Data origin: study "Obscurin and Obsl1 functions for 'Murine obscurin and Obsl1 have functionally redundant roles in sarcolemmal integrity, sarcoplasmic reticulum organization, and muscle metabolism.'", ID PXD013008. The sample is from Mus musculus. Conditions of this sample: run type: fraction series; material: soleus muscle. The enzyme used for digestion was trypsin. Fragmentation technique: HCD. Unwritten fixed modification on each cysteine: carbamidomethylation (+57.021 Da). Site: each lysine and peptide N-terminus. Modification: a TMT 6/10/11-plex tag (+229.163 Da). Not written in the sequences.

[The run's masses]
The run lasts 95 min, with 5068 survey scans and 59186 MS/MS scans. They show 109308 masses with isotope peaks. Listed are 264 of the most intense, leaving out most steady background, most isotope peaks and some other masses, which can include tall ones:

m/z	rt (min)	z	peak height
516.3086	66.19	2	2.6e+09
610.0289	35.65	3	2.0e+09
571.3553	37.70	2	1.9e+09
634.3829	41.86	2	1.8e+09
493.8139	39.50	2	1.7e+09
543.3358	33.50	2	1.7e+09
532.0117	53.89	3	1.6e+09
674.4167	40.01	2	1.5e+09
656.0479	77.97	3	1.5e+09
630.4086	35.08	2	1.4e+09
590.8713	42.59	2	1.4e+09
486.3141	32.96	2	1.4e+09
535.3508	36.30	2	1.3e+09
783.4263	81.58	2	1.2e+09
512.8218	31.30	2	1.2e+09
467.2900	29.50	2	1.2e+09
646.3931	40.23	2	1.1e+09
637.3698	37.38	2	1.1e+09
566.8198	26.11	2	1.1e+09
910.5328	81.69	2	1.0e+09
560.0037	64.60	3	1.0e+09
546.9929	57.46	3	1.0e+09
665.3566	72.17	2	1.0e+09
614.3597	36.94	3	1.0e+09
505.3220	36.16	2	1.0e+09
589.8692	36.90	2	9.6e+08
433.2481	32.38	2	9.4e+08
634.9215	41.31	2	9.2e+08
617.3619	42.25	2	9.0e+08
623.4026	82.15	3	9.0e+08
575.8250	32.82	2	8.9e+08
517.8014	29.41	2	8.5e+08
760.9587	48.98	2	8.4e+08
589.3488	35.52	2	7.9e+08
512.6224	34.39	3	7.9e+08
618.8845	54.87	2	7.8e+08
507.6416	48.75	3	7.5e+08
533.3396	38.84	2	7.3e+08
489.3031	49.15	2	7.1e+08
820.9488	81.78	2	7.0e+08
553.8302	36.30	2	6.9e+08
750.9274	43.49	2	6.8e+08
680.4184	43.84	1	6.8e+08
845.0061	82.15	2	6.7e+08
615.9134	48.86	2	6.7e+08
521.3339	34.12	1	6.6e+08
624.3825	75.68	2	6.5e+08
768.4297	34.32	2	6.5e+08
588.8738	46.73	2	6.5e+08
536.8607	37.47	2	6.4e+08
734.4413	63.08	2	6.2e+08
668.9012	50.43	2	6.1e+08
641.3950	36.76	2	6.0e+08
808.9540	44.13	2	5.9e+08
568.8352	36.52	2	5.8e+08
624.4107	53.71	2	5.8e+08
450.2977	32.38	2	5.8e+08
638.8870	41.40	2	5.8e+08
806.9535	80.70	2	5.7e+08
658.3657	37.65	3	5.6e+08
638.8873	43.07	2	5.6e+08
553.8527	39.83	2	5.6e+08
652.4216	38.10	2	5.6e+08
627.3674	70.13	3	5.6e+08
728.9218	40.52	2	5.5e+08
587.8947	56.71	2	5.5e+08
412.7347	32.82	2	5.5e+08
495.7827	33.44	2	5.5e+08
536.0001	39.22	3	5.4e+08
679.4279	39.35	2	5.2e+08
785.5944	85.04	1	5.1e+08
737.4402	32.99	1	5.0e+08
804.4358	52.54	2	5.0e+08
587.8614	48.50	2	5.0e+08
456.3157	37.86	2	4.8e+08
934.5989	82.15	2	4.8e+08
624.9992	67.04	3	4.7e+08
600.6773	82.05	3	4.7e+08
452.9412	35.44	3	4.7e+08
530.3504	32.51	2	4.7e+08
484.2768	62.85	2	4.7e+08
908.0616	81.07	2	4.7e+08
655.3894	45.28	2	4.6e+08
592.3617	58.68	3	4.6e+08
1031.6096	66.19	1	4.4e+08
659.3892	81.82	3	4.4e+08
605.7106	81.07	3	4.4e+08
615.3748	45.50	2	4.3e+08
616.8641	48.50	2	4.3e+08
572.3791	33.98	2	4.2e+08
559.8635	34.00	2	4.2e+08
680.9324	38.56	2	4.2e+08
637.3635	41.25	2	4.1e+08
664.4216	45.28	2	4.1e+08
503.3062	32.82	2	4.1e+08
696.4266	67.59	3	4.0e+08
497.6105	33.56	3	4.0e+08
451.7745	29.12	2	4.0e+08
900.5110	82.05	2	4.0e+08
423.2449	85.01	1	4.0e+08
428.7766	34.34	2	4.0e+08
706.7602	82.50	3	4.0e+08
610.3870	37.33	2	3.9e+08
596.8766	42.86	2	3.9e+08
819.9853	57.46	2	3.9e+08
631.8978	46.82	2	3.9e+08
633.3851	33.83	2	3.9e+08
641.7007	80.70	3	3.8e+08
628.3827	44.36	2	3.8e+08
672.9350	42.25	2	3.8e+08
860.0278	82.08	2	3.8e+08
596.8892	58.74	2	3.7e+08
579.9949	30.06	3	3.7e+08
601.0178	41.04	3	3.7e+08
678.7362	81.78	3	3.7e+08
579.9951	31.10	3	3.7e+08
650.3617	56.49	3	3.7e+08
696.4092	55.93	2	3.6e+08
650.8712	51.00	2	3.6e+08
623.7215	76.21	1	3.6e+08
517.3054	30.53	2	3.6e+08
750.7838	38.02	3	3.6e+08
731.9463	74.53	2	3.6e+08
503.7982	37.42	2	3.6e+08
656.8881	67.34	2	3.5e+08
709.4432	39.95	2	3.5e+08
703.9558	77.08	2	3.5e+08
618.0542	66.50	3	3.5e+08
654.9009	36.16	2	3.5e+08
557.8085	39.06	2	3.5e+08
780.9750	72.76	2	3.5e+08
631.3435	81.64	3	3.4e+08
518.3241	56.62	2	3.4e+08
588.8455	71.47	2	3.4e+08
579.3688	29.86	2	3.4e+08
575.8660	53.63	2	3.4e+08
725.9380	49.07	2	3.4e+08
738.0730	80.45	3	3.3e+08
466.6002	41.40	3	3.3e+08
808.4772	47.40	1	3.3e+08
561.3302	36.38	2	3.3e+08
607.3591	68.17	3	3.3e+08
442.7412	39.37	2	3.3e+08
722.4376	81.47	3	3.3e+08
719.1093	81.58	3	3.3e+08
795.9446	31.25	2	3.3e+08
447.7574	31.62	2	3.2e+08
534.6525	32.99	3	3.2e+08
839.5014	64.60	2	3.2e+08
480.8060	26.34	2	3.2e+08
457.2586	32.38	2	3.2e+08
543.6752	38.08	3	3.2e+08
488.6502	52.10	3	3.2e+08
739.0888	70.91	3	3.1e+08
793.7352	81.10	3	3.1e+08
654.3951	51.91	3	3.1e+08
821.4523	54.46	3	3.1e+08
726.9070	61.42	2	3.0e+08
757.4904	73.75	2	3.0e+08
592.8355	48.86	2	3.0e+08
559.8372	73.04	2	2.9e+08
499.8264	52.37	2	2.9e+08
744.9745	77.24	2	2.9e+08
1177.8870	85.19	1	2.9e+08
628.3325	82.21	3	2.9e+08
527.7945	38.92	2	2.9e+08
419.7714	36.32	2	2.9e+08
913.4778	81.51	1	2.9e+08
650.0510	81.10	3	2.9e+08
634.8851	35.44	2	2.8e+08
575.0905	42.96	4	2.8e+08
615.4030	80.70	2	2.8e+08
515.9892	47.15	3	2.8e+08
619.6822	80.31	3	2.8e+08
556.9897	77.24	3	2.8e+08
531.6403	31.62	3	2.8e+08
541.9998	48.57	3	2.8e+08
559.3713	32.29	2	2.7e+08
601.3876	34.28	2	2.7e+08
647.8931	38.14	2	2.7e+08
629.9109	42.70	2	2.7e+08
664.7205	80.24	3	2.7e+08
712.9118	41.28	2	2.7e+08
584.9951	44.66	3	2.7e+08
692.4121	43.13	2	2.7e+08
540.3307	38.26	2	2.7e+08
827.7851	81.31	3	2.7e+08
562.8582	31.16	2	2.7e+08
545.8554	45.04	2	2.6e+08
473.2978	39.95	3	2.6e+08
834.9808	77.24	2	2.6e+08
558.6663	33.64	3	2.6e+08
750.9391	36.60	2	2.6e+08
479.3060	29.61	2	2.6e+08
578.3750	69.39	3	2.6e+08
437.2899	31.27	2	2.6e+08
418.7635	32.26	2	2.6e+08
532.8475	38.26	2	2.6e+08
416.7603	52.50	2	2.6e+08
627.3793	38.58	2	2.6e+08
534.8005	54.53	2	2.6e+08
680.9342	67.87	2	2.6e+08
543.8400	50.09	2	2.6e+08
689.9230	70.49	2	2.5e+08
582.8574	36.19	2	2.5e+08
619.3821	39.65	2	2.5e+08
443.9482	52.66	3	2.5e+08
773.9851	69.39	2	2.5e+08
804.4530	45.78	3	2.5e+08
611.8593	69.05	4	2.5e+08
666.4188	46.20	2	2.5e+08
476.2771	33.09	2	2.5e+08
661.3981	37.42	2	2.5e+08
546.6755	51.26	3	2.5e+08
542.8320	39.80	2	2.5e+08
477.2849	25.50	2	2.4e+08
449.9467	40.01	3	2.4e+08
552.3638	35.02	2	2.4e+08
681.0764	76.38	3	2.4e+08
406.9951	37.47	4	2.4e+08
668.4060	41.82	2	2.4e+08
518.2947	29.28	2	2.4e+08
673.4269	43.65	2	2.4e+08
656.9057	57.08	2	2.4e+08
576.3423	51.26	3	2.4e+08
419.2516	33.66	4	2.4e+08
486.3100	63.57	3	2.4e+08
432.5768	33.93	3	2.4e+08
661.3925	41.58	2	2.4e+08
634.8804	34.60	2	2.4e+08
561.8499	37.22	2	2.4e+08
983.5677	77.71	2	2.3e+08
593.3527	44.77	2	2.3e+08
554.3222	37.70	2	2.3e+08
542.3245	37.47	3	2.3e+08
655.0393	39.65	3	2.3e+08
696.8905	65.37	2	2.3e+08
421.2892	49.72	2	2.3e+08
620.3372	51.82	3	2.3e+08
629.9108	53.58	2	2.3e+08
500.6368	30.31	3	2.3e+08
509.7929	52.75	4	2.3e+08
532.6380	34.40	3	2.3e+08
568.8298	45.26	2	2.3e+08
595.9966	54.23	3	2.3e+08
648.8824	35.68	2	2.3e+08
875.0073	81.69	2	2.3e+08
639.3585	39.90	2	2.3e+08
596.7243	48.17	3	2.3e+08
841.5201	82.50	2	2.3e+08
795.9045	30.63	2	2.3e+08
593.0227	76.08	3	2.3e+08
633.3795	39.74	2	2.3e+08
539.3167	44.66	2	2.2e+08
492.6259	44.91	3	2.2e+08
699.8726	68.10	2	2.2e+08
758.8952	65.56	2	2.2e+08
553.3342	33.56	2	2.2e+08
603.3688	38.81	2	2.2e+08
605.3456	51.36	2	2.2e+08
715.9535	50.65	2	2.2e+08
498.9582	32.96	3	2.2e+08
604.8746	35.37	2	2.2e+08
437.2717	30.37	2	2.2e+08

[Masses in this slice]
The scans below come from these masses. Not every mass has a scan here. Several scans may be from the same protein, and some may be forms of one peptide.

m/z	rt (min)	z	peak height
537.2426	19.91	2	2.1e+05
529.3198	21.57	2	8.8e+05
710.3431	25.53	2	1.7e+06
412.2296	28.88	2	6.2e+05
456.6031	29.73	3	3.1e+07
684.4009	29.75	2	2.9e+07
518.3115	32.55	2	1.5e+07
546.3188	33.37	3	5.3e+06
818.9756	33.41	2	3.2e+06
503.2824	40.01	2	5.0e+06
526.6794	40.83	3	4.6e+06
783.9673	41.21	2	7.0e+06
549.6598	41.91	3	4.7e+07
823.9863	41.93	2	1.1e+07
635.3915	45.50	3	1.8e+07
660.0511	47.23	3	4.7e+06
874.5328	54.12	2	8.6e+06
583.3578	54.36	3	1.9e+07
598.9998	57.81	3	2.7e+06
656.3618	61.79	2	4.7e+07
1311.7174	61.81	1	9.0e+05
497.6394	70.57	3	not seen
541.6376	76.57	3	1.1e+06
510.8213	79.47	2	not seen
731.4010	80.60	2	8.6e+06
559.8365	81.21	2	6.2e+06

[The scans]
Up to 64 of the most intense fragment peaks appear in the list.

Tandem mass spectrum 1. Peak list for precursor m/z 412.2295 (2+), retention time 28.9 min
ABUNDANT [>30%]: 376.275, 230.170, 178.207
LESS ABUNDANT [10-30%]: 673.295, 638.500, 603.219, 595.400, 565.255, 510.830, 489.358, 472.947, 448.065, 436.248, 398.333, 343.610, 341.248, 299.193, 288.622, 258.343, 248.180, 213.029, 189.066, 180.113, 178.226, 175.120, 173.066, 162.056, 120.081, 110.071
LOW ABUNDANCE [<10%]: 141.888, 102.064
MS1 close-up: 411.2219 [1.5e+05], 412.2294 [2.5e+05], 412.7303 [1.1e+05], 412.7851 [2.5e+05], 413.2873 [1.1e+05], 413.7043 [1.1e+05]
Top candidate: no reliable match

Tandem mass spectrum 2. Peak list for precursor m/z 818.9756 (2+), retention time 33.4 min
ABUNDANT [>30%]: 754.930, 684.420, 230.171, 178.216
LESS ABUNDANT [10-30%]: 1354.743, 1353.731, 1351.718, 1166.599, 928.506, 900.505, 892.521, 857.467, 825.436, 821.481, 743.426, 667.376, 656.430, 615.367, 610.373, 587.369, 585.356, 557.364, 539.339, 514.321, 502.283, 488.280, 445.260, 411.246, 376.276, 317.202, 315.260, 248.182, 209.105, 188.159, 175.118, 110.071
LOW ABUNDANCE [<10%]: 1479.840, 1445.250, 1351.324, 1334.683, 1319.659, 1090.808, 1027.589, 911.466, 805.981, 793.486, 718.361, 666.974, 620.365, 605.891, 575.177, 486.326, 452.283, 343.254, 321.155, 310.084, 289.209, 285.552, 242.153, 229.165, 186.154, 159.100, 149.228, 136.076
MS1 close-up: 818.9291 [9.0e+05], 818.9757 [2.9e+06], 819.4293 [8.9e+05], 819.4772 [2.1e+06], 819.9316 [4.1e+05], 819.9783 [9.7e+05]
Top candidate: SQGLQNAVAYK
Conf.: very high
Protein: Nebulin-related-anchoring protein (Nrap, Q80XB4)
Fragment assignments: y_1 +K (376.276); y_2 +Y (539.339); y_3 +A (610.373); b_1 +S (317.202); b_2 +Q (445.260); b_3 +G (502.283); b_4 +L (615.367); b_5 +Q (743.426); b_6 +N (857.467); b_7 +A (928.506); a_1 (289.209); a_4 (587.369); a_7 (900.505); imm(Y) (136.076); cleaved tag (230.171)
Apparently also in the isolation window: LGNAVHAM(ox)IM(ox)YR, 2+, precursor 818.93. Ions: y_1 (175.118); b_3 (514.321); b_4 (585.356); b_5 (684.420); b_6 (821.481); b_7 (892.521)

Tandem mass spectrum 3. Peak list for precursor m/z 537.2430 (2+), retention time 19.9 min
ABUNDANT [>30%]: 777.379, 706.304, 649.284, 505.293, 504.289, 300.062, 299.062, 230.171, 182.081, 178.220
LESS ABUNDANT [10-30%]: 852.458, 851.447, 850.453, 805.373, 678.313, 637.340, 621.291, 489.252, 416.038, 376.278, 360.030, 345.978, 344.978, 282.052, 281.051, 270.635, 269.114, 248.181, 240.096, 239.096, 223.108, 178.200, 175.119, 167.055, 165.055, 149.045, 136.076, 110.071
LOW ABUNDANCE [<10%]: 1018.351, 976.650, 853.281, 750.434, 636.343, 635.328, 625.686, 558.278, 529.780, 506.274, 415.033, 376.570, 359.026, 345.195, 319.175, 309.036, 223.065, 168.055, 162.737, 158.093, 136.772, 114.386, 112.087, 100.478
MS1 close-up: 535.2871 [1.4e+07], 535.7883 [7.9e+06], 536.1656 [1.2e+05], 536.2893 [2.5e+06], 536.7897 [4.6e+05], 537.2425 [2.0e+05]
Top candidate: DGSCGVSY
Conf.: very high
Protein: Filamin-C (Flnc, Q8VHX6)
Fragment assignments: y_1 +Y (182.081); y_2 +S (269.114); b_1 +D (345.195); b_3 +GS (489.252); b_4 +C (649.284); b_5 +G (706.304); b_6 +V (805.373); a_4 (621.291); a_5 (678.313); a_6 (777.379); imm(Y) (136.076); cleaved tag (230.171)

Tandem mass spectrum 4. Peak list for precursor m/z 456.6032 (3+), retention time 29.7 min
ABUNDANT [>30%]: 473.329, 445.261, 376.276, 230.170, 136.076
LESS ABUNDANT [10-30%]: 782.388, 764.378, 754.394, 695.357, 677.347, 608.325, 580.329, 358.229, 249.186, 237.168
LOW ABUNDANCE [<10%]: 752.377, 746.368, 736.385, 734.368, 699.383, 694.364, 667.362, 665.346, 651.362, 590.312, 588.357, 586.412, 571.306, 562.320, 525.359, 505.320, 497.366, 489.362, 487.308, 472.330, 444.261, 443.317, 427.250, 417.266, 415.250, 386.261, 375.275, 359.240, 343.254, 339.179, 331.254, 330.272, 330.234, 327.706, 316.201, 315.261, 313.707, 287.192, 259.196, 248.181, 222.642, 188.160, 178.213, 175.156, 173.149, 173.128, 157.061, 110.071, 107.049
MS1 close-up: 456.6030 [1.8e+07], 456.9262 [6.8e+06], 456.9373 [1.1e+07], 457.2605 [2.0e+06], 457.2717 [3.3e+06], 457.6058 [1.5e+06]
Top candidate: GASYSSIPK
Conf.: very high
Protein: Filamin-C (Flnc, Q8VHX6)
Fragment assignments: y_1 +K (376.276); y_2 +P (473.329); y_2²⁺ (237.168); y_3 +I (586.412); b_1 +G (287.192); b_2 +A (358.229); b_3 +S (445.261); b_4 +Y (608.325); b_5 +S (695.357); b_6 +S (782.388); b_3-H2O (427.250); b_4-H2O (590.312); b_5-H2O (677.347); b_6-H2O (764.378); a_1 (259.196); a_2 (330.234); a_3 (417.266); a_4 (580.329); a_5 (667.362); a_6 (754.394); imm(Y) (136.076); cleaved tag (230.170)

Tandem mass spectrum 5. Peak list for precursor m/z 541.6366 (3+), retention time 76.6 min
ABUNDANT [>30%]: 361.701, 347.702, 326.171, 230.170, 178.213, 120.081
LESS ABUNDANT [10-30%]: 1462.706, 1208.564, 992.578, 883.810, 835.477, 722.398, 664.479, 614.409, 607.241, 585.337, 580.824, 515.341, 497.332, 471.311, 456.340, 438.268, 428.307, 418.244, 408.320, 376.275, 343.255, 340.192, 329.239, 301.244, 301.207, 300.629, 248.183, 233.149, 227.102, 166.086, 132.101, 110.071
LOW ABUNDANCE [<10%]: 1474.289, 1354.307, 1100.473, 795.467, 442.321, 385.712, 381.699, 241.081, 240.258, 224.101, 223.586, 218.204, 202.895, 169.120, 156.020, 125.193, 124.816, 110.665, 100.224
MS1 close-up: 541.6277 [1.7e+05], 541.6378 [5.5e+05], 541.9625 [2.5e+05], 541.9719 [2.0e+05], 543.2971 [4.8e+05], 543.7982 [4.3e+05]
Top candidate: AHFHLPLDMVTL
Conf.: very high
Protein: Nebulin-related-anchoring protein (Nrap, Q80XB4)
Fragment assignments: y_1 +L (132.101); y_2 +T (233.149); b_1 +A (301.207); b_2 +H (438.268); b_3 +F (585.337); b_4 +H (722.398); b_4²⁺ (361.701); b_5 +L (835.477); b_5²⁺ (418.244); b_8²⁺ +PLD (580.824); int. PLD (326.171); imm(H) (110.071); imm(F) (120.081); cleaved tag (230.170)

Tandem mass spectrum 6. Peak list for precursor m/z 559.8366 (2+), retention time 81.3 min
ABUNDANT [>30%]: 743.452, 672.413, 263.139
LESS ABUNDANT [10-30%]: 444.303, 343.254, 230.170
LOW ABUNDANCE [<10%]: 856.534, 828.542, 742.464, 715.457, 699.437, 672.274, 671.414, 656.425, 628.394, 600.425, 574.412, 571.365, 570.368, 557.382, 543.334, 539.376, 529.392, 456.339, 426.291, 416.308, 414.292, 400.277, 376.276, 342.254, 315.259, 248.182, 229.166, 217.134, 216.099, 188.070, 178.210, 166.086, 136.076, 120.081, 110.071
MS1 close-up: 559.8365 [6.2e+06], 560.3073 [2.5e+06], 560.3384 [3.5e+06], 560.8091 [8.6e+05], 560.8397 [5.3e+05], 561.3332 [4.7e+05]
Top candidate: LTIDALPF
Conf.: very high
Protein: Nebulin-related-anchoring protein (Nrap, Q80XB4)
Fragment assignments: y_1 +F (166.086); y_2 +P (263.139); b_1 +L (343.254); b_2 +T (444.303); b_3 +I (557.382); b_4 +D (672.413); b_5 +A (743.452); b_6 +L (856.534); b_2-H2O (426.291); b_3-H2O (539.376); a_1 (315.259); a_2 (416.308); a_3 (529.392); a_5 (715.457); a_6 (828.542); imm(F) (120.081); cleaved tag (230.170)

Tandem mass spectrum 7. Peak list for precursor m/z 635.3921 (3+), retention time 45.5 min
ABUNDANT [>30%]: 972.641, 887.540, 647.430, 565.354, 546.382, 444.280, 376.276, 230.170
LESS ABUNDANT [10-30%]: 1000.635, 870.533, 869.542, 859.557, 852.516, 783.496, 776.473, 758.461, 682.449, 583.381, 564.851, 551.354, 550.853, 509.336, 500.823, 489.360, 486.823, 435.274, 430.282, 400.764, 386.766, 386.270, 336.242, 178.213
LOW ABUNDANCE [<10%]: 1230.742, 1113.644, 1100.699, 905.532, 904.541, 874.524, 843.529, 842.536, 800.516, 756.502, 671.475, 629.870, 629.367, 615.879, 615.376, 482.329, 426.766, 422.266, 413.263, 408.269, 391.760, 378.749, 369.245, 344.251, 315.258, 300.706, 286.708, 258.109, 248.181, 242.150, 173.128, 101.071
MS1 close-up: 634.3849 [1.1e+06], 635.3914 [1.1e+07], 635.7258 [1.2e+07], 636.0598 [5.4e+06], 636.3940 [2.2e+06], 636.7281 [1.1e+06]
Top candidate: RLTVTSLQETGLK
Conf.: very high
Protein: Filamin-C (Flnc, Q8VHX6)
Fragment assignments: y_1 +K (376.276); y_2 +L (489.360); y_3 +G (546.382); y_4 +T (647.430); y_5 +E (776.473); y_6 +Q (904.541); b_1 +R (386.270); b_3²⁺ +LT (300.706); b_5 +VT (800.516); b_5²⁺ (400.764); b_6²⁺ +S (444.280); b_7 +L (1000.635); b_7²⁺ (500.823); b_8²⁺ +Q (564.851); b_9²⁺ +E (629.367); y_5-H2O (758.461); b_2-NH3 (482.329); b_3-NH3 (583.381); b_4-NH3 (682.449); b_5-NH3 (783.496); b_5-H2O²⁺ (391.760); b_6-H2O (869.542); b_6-NH3 (870.533); b_6-H2O²⁺ (435.274); a_7 (972.641); int. LQ (242.150); int. QE (258.109); imm(Q) (101.071); cleaved tag (230.170); b_8²⁺ iso1 (565.354); b_9²⁺ iso1 (629.870)

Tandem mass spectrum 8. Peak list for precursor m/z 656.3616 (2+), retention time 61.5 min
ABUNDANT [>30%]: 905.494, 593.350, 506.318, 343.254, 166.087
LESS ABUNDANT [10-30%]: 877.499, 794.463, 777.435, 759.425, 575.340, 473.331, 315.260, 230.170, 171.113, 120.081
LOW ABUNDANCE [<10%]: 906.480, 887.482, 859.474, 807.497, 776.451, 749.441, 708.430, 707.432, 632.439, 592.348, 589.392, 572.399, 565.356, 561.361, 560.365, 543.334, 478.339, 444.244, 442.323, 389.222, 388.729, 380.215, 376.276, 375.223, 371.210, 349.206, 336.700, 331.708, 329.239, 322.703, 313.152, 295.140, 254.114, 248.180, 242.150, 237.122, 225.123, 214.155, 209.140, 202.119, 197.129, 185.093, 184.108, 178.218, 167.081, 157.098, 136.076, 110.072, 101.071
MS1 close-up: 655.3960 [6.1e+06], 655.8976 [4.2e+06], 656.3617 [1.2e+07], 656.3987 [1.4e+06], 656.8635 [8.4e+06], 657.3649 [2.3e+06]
Top candidate: LYSPSQIGAF
Conf.: very high
Protein: Stress-70 protein, mitochondrial (Hspa9, P38647)
Fragment assignments: y_1 +F (166.087); y_2 +A (237.122); b_1 +L (343.254); b_2 +Y (506.318); b_3 +S (593.350); b_5 +PS (777.435); b_6 +Q (905.494); b_3-H2O (575.340); b_5-H2O (759.425); b_6-H2O (887.482); a_1 (315.260); a_3 (565.356); a_5 (749.441); a_6 (877.499); int. SP-CO (157.098); int. SP-H2O (167.081); int. IG (171.113); int. SP (185.093); int. QI-CO (214.155); int. QI (242.150); int. PSQ-H2O (295.140); int. PSQ (313.152); imm(Q) (101.071); imm(F) (120.081); imm(Y) (136.076); cleaved tag (230.170)

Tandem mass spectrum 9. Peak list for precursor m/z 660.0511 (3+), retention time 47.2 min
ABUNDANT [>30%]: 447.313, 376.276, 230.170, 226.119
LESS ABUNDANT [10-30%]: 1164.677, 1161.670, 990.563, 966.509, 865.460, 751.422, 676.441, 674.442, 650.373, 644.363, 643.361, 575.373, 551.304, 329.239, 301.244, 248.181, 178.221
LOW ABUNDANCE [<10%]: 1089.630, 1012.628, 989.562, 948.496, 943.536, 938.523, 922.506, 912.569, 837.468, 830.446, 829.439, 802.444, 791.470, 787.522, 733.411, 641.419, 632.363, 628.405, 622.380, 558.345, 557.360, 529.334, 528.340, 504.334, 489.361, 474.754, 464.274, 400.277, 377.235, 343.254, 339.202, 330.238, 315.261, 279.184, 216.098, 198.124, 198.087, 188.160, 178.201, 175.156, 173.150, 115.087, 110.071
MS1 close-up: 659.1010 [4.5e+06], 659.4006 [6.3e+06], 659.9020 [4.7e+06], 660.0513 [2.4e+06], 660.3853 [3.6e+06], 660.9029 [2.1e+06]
Top candidate: FSSVTNTPQIVQAK
Conf.: very high
Protein: Nebulin-related-anchoring protein (Nrap, Q80XB4)
Fragment assignments: y_1 +K (376.276); y_2 +A (447.313); y_3 +Q (575.373); y_4 +V (674.442); y_5 +I (787.522); y_7 +PQ (1012.628); b_1 +F (377.235); b_2 +S (464.274); b_3 +S (551.304); b_4 +V (650.373); b_5 +T (751.422); b_6 +N (865.460); b_7 +T (966.509); y_3-H2O (557.360); y_3-NH3 (558.345); b_4-H2O (632.363); b_5-H2O (733.411); b_7-H2O (948.496); a_4 (622.380); a_6 (837.468); int. PQI (339.202); cleaved tag (230.170)

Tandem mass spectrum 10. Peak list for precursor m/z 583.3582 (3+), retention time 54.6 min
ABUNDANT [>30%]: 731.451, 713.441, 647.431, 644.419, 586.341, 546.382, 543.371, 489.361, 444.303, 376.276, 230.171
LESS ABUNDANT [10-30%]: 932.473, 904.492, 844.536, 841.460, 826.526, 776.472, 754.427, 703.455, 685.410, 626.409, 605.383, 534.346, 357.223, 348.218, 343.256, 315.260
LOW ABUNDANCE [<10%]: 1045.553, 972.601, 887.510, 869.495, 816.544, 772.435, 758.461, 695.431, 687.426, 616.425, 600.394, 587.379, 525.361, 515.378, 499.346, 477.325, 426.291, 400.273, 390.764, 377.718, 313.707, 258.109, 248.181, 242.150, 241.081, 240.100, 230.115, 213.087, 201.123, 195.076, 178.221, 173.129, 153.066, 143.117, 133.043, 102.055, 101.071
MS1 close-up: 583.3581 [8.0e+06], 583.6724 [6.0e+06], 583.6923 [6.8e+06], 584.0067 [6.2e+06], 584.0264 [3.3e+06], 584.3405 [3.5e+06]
Against scan 7, this peptide measures about 156.10 Da lighter. The peaks in common include that scan's y_1, y_2, y_3, y_4 and y_5. Moved by the same mass: scan 7's b_5 to 644.419 (b_4 here), b_7 to 844.536 (b_6 here).
Top candidate: LTVTSLQETGLK
Conf.: very high
Protein: Filamin-C (Flnc, Q8VHX6)
Fragment assignments: y_1 +K (376.276); y_2 +L (489.361); y_3 +G (546.382); y_4 +T (647.431); y_5 +E (776.472); b_1 +L (343.256); b_2 +T (444.303); b_3 +V (543.371); b_4 +T (644.419); b_5 +S (731.451); b_6 +L (844.536); b_7 +Q (972.601); y_5-H2O (758.461); y_6-NH3 (887.510); b_2-H2O (426.291); b_3-H2O (525.361); b_4-H2O (626.409); b_5-H2O (713.441); b_6-H2O (826.526); a_1 (315.260); a_3 (515.378); a_4 (616.425); a_5 (703.455); a_6 (816.544); int. TV-CO (173.129); int. TV (201.123); int. QE-CO (230.115); int. QE-H2O (240.100); int. LQ (242.150); int. QE (258.109); imm(Q) (101.071); imm(E) (102.055); cleaved tag (230.171)
Apparently also in the isolation window: LGGEVSCLVAGTK, 3+, precursor 583.67. Ions: y_2 (477.325); y_3 (534.346); b_4 (586.341); y_4 (605.383); b_5 (685.410); b_7 (932.473); b_8 (1045.553)

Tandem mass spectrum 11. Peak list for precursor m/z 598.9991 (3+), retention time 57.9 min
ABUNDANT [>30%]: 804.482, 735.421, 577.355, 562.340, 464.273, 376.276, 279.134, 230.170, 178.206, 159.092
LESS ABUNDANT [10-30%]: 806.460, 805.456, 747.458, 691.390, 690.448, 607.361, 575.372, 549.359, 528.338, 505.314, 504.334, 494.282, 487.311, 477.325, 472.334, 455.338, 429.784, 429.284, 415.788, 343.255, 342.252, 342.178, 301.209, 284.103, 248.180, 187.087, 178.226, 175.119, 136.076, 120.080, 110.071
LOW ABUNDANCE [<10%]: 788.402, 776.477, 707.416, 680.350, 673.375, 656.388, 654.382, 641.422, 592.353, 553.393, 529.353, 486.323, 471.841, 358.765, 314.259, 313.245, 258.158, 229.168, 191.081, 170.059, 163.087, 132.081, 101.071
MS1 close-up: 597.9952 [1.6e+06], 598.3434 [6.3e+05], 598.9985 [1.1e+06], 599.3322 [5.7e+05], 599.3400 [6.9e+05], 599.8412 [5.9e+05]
Top candidate: AYLLGGWNEGEK
Conf.: very high
Protein: Kelch-like protein 31 (Klhl31, G3X9D8)
Fragment assignments: y_1 +K (376.276); y_2 +E (505.314); y_3 +G (562.340); y_4 +E (691.390); b_1 +A (301.209); b_2 +Y (464.273); b_3 +L (577.355); b_4 +L (690.448); b_5 +G (747.458); b_6 +G (804.482); y_2-H2O (487.311); y_4-H2O (673.375); y_5-NH3 (788.402); a_3 (549.359); imm(Y) (136.076); imm(W) (159.092); cleaved tag (230.170)

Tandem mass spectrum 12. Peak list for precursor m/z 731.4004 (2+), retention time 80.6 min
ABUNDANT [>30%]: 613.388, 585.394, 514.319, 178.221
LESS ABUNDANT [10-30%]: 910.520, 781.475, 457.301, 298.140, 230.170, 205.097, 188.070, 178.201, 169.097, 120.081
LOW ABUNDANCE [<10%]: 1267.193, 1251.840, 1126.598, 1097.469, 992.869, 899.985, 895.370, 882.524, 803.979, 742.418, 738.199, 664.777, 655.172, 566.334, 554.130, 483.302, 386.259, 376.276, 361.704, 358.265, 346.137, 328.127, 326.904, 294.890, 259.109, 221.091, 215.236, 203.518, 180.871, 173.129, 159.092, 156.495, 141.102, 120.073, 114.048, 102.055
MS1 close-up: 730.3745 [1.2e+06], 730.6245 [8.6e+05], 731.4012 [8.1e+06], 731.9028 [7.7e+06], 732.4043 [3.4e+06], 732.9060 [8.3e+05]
Top candidate: GVAGVPAEFSIW
Conf.: very high
Protein: Filamin-C (Flnc, Q8VHX6)
Fragment assignments: y_1 +W (205.097); b_2 +GV (386.259); b_3 +A (457.301); b_4 +G (514.319); b_5 +V (613.388); b_7 +PA (781.475); b_8 +E (910.520); b_10-H2O (1126.598); a_2 (358.265); a_5 (585.394); a_8 (882.524); int. PA-CO (141.102); int. PA (169.097); int. PAE (298.140); imm(E) (102.055); imm(F) (120.081); imm(W) (159.092); cleaved tag (230.170)

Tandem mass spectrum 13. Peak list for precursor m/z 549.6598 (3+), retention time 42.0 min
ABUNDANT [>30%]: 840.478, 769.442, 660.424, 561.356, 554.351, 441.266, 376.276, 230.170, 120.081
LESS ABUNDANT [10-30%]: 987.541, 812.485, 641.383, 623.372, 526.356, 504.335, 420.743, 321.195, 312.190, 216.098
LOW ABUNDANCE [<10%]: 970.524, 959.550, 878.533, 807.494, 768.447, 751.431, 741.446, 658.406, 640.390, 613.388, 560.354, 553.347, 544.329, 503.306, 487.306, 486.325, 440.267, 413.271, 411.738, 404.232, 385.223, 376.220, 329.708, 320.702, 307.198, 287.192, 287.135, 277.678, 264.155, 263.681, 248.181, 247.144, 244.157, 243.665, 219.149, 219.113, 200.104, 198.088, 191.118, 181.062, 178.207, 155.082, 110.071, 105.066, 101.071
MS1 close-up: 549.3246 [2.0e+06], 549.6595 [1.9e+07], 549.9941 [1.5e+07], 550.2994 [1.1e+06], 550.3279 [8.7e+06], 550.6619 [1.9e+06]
Top candidate: GPGLSQAFVGQK
Conf.: very high
Protein: Filamin-C (Flnc, Q8VHX6)
Fragment assignments: y_1 +K (376.276); y_2 +Q (504.335); y_3 +G (561.356); y_4 +V (660.424); y_5 +F (807.494); y_6 +A (878.533); b_1 +G (287.192); b_3 +PG (441.266); b_4 +L (554.351); b_5 +S (641.383); b_6 +Q (769.442); b_7 +A (840.478); b_8 +F (987.541); y_2-H2O (486.325); y_2-NH3 (487.306); y_2-NH3²⁺ (244.157); y_3-NH3 (544.329); b_5-H2O (623.372); b_6-H2O (751.431); b_8-NH3 (970.524); a_3 (413.271); a_4 (526.356); a_5 (613.388); a_6 (741.446); a_7 (812.485); a_8 (959.550); int. PG (155.082); int. AF-CO (191.118); int. SQ-H2O (198.088); int. QA (200.104); int. SQ (216.098); int. AF (219.113); int. FV-CO (219.149); int. FV (247.144); int. SQA (287.135); imm(Q) (101.071); imm(F) (120.081); cleaved tag (230.170)

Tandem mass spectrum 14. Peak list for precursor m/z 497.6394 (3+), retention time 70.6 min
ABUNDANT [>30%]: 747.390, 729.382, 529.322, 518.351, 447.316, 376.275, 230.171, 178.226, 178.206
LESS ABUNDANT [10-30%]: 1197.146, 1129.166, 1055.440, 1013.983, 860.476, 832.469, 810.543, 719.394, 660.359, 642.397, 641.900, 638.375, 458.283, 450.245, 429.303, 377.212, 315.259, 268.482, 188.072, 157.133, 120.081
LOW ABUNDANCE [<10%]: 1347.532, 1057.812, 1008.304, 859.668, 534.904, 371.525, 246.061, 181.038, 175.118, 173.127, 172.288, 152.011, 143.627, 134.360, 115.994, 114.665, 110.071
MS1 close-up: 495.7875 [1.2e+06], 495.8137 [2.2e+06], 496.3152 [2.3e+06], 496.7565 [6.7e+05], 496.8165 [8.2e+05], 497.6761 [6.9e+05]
Top candidate: LDAMSLLAAK
Conf.: very high
Protein: Nebulin-related-anchoring protein (Nrap, Q80XB4)
Fragment assignments: y_1 +K (376.275); y_2 +A (447.316); y_3 +A (518.351); b_2 +LD (458.283); b_3 +A (529.322); b_4 +M (660.359); b_5 +S (747.390); b_6 +L (860.476); y_2-H2O (429.303); b_5-H2O (729.382); a_1 (315.259); a_5 (719.394); cleaved tag (230.171)

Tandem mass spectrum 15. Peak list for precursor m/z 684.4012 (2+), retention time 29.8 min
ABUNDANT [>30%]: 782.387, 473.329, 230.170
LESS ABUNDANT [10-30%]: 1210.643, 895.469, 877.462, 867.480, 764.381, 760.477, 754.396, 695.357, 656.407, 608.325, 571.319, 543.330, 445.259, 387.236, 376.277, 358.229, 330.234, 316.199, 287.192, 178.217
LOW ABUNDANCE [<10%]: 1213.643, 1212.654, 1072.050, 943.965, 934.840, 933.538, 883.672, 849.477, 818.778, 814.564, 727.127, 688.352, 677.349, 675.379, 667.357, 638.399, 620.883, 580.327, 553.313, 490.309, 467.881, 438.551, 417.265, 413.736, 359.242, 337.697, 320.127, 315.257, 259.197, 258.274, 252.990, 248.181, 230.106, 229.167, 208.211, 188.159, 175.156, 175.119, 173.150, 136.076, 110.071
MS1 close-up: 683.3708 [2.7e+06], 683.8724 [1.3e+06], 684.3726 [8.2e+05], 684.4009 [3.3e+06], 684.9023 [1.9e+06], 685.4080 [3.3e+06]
Same neutral mass as scan 4, at another charge and at about the same time. Shared peaks include scan 4's b_1, b_2, b_3, b_4, b_5, b_6, y_1 and y_2.
Top candidate: GASYSSIPK
Conf.: very high
Protein: Filamin-C (Flnc, Q8VHX6)
Fragment assignments: y_1 +K (376.277); y_2 +P (473.329); y_5 +SSI (760.477); b_1 +G (287.192); b_2 +A (358.229); b_3 +S (445.259); b_4 +Y (608.325); b_5 +S (695.357); b_6 +S (782.387); b_7 +I (895.469); b_5-H2O (677.349); b_6-H2O (764.381); b_7-H2O (877.462); a_1 (259.197); a_2 (330.234); a_3 (417.265); a_4 (580.327); a_6 (754.396); a_7 (867.480); imm(Y) (136.076); cleaved tag (230.170)

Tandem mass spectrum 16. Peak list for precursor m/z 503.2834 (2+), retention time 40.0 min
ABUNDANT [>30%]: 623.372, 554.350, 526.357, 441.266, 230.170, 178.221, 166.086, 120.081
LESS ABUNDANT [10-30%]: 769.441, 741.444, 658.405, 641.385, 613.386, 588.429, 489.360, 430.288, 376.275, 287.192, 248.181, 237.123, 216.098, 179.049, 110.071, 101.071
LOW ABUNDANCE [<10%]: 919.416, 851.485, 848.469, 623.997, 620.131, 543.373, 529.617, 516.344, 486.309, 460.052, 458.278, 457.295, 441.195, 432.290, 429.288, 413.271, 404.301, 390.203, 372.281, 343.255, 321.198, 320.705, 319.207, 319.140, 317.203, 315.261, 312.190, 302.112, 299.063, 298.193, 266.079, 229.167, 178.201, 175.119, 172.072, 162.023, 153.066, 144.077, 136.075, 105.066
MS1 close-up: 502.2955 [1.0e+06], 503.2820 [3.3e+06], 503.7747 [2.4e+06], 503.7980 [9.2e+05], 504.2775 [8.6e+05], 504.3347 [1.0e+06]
Relative to scan 13, the neutral mass is about 641.41 Da lighter. Shared peaks include scan 13's b_1, b_3, b_4, b_5 and b_6. Shifted by that mass: that scan's y_5 to 166.086 (y_1 here), y_6 to 237.123 (y_2 here).
Top candidate: GPGLSQAF
Conf.: very high
Protein: Filamin-C (Flnc, Q8VHX6)
Fragment assignments: y_1 +F (166.086); y_2 +A (237.123); b_1 +G (287.192); b_3 +PG (441.266); b_4 +L (554.350); b_5 +S (641.385); b_6 +Q (769.441); b_5-H2O (623.372); a_3 (413.271); a_4 (526.357); a_5 (613.386); a_6 (741.444); int. SQ (216.098); imm(Q) (101.071); imm(F) (120.081); cleaved tag (230.170)

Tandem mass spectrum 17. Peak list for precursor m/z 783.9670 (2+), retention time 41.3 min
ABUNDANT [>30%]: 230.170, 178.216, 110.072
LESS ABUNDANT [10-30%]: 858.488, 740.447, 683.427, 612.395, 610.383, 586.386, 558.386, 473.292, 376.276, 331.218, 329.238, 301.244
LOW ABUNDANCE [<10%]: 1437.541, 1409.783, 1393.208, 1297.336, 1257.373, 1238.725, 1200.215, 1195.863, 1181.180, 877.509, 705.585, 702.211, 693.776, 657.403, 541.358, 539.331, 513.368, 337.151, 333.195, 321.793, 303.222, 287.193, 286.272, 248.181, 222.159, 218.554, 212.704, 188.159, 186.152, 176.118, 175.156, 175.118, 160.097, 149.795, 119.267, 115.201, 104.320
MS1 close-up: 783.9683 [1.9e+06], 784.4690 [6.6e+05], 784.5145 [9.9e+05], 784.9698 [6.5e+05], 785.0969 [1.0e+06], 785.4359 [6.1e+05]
Top candidate: VGSLASNVAYK
Conf.: very high
Protein: Nebulin-related-anchoring protein (Nrap, Q80XB4)
Fragment assignments: y_1 +K (376.276); y_2 +Y (539.331); y_3 +A (610.383); b_1 +V (329.238); b_3 +GS (473.292); b_4 +L (586.386); b_5 +A (657.403); b_7 +SN (858.488); a_1 (301.244); cleaved tag (230.170)

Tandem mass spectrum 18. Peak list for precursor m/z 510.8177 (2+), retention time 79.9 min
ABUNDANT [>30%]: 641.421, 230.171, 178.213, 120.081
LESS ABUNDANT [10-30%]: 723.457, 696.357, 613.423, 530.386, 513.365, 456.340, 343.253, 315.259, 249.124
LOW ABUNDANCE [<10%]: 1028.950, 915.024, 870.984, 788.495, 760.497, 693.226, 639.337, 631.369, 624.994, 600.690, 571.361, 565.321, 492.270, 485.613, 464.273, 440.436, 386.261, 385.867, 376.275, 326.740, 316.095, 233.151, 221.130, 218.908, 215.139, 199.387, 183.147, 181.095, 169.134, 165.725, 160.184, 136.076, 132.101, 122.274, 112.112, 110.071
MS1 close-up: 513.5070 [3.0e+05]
Top candidate: LLGQFTL
Conf.: very high
Protein: Stress-70 protein, mitochondrial (Hspa9, P38647)
Fragment assignments: y_1 +L (132.101); y_2 +T (233.151); b_1 +L (343.253); b_2 +L (456.340); b_3 +G (513.365); b_4 +Q (641.421); b_5 +F (788.495); y_2-H2O (215.139); a_1 (315.259); a_4 (613.423); a_5 (760.497); imm(F) (120.081); cleaved tag (230.171)

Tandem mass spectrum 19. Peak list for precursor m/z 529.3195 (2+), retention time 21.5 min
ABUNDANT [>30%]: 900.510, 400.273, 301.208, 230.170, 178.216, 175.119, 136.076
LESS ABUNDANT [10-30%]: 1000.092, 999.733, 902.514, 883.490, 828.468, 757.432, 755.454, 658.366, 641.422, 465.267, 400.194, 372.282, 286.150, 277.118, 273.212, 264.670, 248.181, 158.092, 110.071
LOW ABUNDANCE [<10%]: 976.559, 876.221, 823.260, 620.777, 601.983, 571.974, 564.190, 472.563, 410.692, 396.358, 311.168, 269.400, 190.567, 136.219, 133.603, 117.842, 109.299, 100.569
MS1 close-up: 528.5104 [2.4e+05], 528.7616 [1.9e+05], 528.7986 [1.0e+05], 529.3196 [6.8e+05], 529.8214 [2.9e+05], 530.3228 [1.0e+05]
Top candidate: AVQLNGAR
Conf.: very high
Protein: Filamin-C (Flnc, Q8VHX6)
Fragment assignments: y_1 +R (175.119); y_6 (658.366); y_7 +V (757.432); b_1 +A (301.208); b_2 +V (400.273); b_4 +QL (641.422); b_5 +N (755.454); y_1-NH3 (158.092); y_3-NH3 (286.150); y_4-NH3 (400.194); a_1 (273.212); a_2 (372.282); cleaved tag (230.170)

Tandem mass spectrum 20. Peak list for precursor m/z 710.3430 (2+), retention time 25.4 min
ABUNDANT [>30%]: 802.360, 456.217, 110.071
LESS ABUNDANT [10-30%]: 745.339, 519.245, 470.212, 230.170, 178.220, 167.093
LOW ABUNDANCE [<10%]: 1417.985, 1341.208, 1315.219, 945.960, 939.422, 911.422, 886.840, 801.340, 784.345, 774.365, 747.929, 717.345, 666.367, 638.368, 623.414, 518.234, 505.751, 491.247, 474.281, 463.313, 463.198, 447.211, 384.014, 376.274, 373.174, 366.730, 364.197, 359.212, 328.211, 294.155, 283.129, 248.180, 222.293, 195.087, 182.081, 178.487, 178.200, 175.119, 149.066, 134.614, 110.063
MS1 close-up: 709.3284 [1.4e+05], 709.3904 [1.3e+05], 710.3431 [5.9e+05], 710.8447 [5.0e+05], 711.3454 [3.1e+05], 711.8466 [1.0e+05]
Top candidate: ECPEGHVVTY
Conf.: very high
Protein: Filamin-C (Flnc, Q8VHX6)
Fragment assignments: y_1 +Y (182.081); y_2 +T (283.129); b_1 +E (359.212); b_2 +C (519.245); b_4 +PE (745.339); b_5 +G (802.360); b_6 +H (939.422); b_6²⁺ (470.212); b_5-H2O (784.345); a_2 (491.247); a_4 (717.345); a_5 (774.365); a_6 (911.422); int. GH-CO (167.093); int. GH (195.087); int. GHV (294.155); imm(H) (110.071); cleaved tag (230.170)

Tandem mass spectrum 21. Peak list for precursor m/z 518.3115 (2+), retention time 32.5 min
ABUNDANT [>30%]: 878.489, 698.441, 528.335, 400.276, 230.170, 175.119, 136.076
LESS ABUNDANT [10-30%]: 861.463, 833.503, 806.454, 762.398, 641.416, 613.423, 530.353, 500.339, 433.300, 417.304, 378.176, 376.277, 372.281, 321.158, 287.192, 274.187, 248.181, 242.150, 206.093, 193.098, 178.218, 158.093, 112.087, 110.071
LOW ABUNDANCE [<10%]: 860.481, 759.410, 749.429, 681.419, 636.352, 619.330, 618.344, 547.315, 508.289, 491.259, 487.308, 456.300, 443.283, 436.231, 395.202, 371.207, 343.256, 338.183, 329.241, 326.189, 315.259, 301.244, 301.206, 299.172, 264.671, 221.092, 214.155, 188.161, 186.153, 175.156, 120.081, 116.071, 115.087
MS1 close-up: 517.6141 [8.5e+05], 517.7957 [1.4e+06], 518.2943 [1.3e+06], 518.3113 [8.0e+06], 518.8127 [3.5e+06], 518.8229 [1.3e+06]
Top candidate: GLQIGYR
Conf.: very high
Protein: Nebulin-related-anchoring protein (Nrap, Q80XB4)
Fragment assignments: y_1 +R (175.119); y_2 +Y (338.183); y_3 +G (395.202); y_4 +I (508.289); y_5 +Q (636.352); y_6 +L (749.429); b_1 +G (287.192); b_2 +L (400.276); b_3 +Q (528.335); b_4 +I (641.416); b_5 +G (698.441); y_1-NH3 (158.093); y_2-NH3 (321.158); y_3-NH3 (378.176); y_4-NH3 (491.259); b_5-NH3 (681.419); a_2 (372.281); a_3 (500.339); a_4 (613.423); int. GY-CO (193.098); int. LQ-CO (214.155); int. GY (221.092); int. LQ (242.150); int. QIG (299.172); imm(R-NH3) (112.087); imm(Y) (136.076); cleaved tag (230.170)

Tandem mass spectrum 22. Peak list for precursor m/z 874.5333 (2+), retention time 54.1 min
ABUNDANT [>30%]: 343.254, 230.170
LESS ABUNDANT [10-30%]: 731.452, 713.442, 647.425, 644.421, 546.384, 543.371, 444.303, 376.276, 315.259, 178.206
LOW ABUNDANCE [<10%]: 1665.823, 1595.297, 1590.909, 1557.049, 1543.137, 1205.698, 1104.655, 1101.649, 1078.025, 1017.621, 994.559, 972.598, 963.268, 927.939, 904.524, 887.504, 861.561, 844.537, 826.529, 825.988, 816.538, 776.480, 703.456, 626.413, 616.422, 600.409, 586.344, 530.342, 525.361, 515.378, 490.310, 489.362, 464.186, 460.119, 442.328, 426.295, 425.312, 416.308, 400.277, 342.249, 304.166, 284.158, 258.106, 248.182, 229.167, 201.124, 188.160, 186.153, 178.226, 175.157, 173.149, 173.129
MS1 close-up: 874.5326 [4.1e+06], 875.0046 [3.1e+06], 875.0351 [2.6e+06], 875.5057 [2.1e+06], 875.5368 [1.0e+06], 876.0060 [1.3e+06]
Same neutral mass as scan 10, at another charge. Shared peaks include scan 10's b_5, b_6, b_7, y_1, y_2, y_3, y_4 and y_5.
Top candidate: LTVTSLQETGLK
Conf.: very high
Protein: Filamin-C (Flnc, Q8VHX6)
Fragment assignments: y_1 +K (376.276); y_2 +L (489.362); y_3 +G (546.384); y_4 +T (647.425); y_5 +E (776.480); y_6 +Q (904.524); y_7 +L (1017.621); y_8 +S (1104.655); y_9 +T (1205.698); b_1 +L (343.254); b_2 +T (444.303); b_3 +V (543.371); b_4 +T (644.421); b_5 +S (731.452); b_6 +L (844.537); b_7 +Q (972.598); b_8 +E (1101.649); y_6-NH3 (887.504); b_2-H2O (426.295); b_3-H2O (525.361); b_4-H2O (626.413); b_5-H2O (713.442); b_6-H2O (826.529); a_1 (315.259); a_2 (416.308); a_3 (515.378); a_4 (616.422); a_5 (703.456); a_6 (816.538); int. TV-CO (173.129); int. TV (201.124); cleaved tag (230.170)

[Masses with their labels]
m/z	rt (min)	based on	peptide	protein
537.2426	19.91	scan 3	DGSCGVSY	Flnc
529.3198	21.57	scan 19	AVQLNGAR	Flnc
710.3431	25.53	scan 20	ECPEGHVVTY	Flnc
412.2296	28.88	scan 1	unlabelled	-
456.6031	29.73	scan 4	GASYSSIPK	Flnc
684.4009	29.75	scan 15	GASYSSIPK	Flnc
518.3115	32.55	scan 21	GLQIGYR	Nrap
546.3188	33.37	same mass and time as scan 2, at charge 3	SQGLQNAVAYK	Nrap
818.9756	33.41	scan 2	SQGLQNAVAYK	Nrap
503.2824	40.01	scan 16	GPGLSQAF	Flnc
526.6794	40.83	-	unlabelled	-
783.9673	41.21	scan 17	VGSLASNVAYK	Nrap
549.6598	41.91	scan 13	GPGLSQAFVGQK	Flnc
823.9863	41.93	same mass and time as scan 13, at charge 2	GPGLSQAFVGQK	Flnc
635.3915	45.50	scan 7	RLTVTSLQETGLK	Flnc
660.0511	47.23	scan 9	FSSVTNTPQIVQAK	Nrap
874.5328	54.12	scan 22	LTVTSLQETGLK	Flnc
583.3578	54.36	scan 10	LTVTSLQETGLK	Flnc
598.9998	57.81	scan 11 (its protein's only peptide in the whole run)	AYLLGGWNEGEK	Klhl31 (rests on one peptide)
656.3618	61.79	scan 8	LYSPSQIGAF	Hspa9
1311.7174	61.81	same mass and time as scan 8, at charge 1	LYSPSQIGAF	Hspa9
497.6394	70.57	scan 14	LDAMSLLAAK	Nrap
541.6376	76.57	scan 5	AHFHLPLDMVTL	Nrap
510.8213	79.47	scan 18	LLGQFTL	Hspa9
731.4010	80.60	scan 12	GVAGVPAEFSIW	Flnc
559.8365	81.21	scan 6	LTIDALPF	Nrap

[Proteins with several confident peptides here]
- Scans 2, 5, 6, 9, 14, 17 and 21: 7 peptides of Nebulin-related-anchoring protein (Nrap, Q80XB4). These scans cover residues 432-442, 485-498, 560-569, 739-749, 1109-1120, 1283-1290 and 1557-1563 of its 1728 residues.
- Scans 3, 4, 7, 10, 12, 13, 15, 16, 19, 20 and 22: 9 peptides of Filamin-C (Flnc, Q8VHX6). These scans cover residues 2328-2339, 2367-2374, 2411-2423, 2431-2438, 2555-2564, 2623-2631 and 2643-2654 of its 2726 residues.
- Scans 8 and 18: 2 peptides of Stress-70 protein, mitochondrial (Hspa9, P38647). These scans cover residues 160-169 and 499-505 of its 679 residues.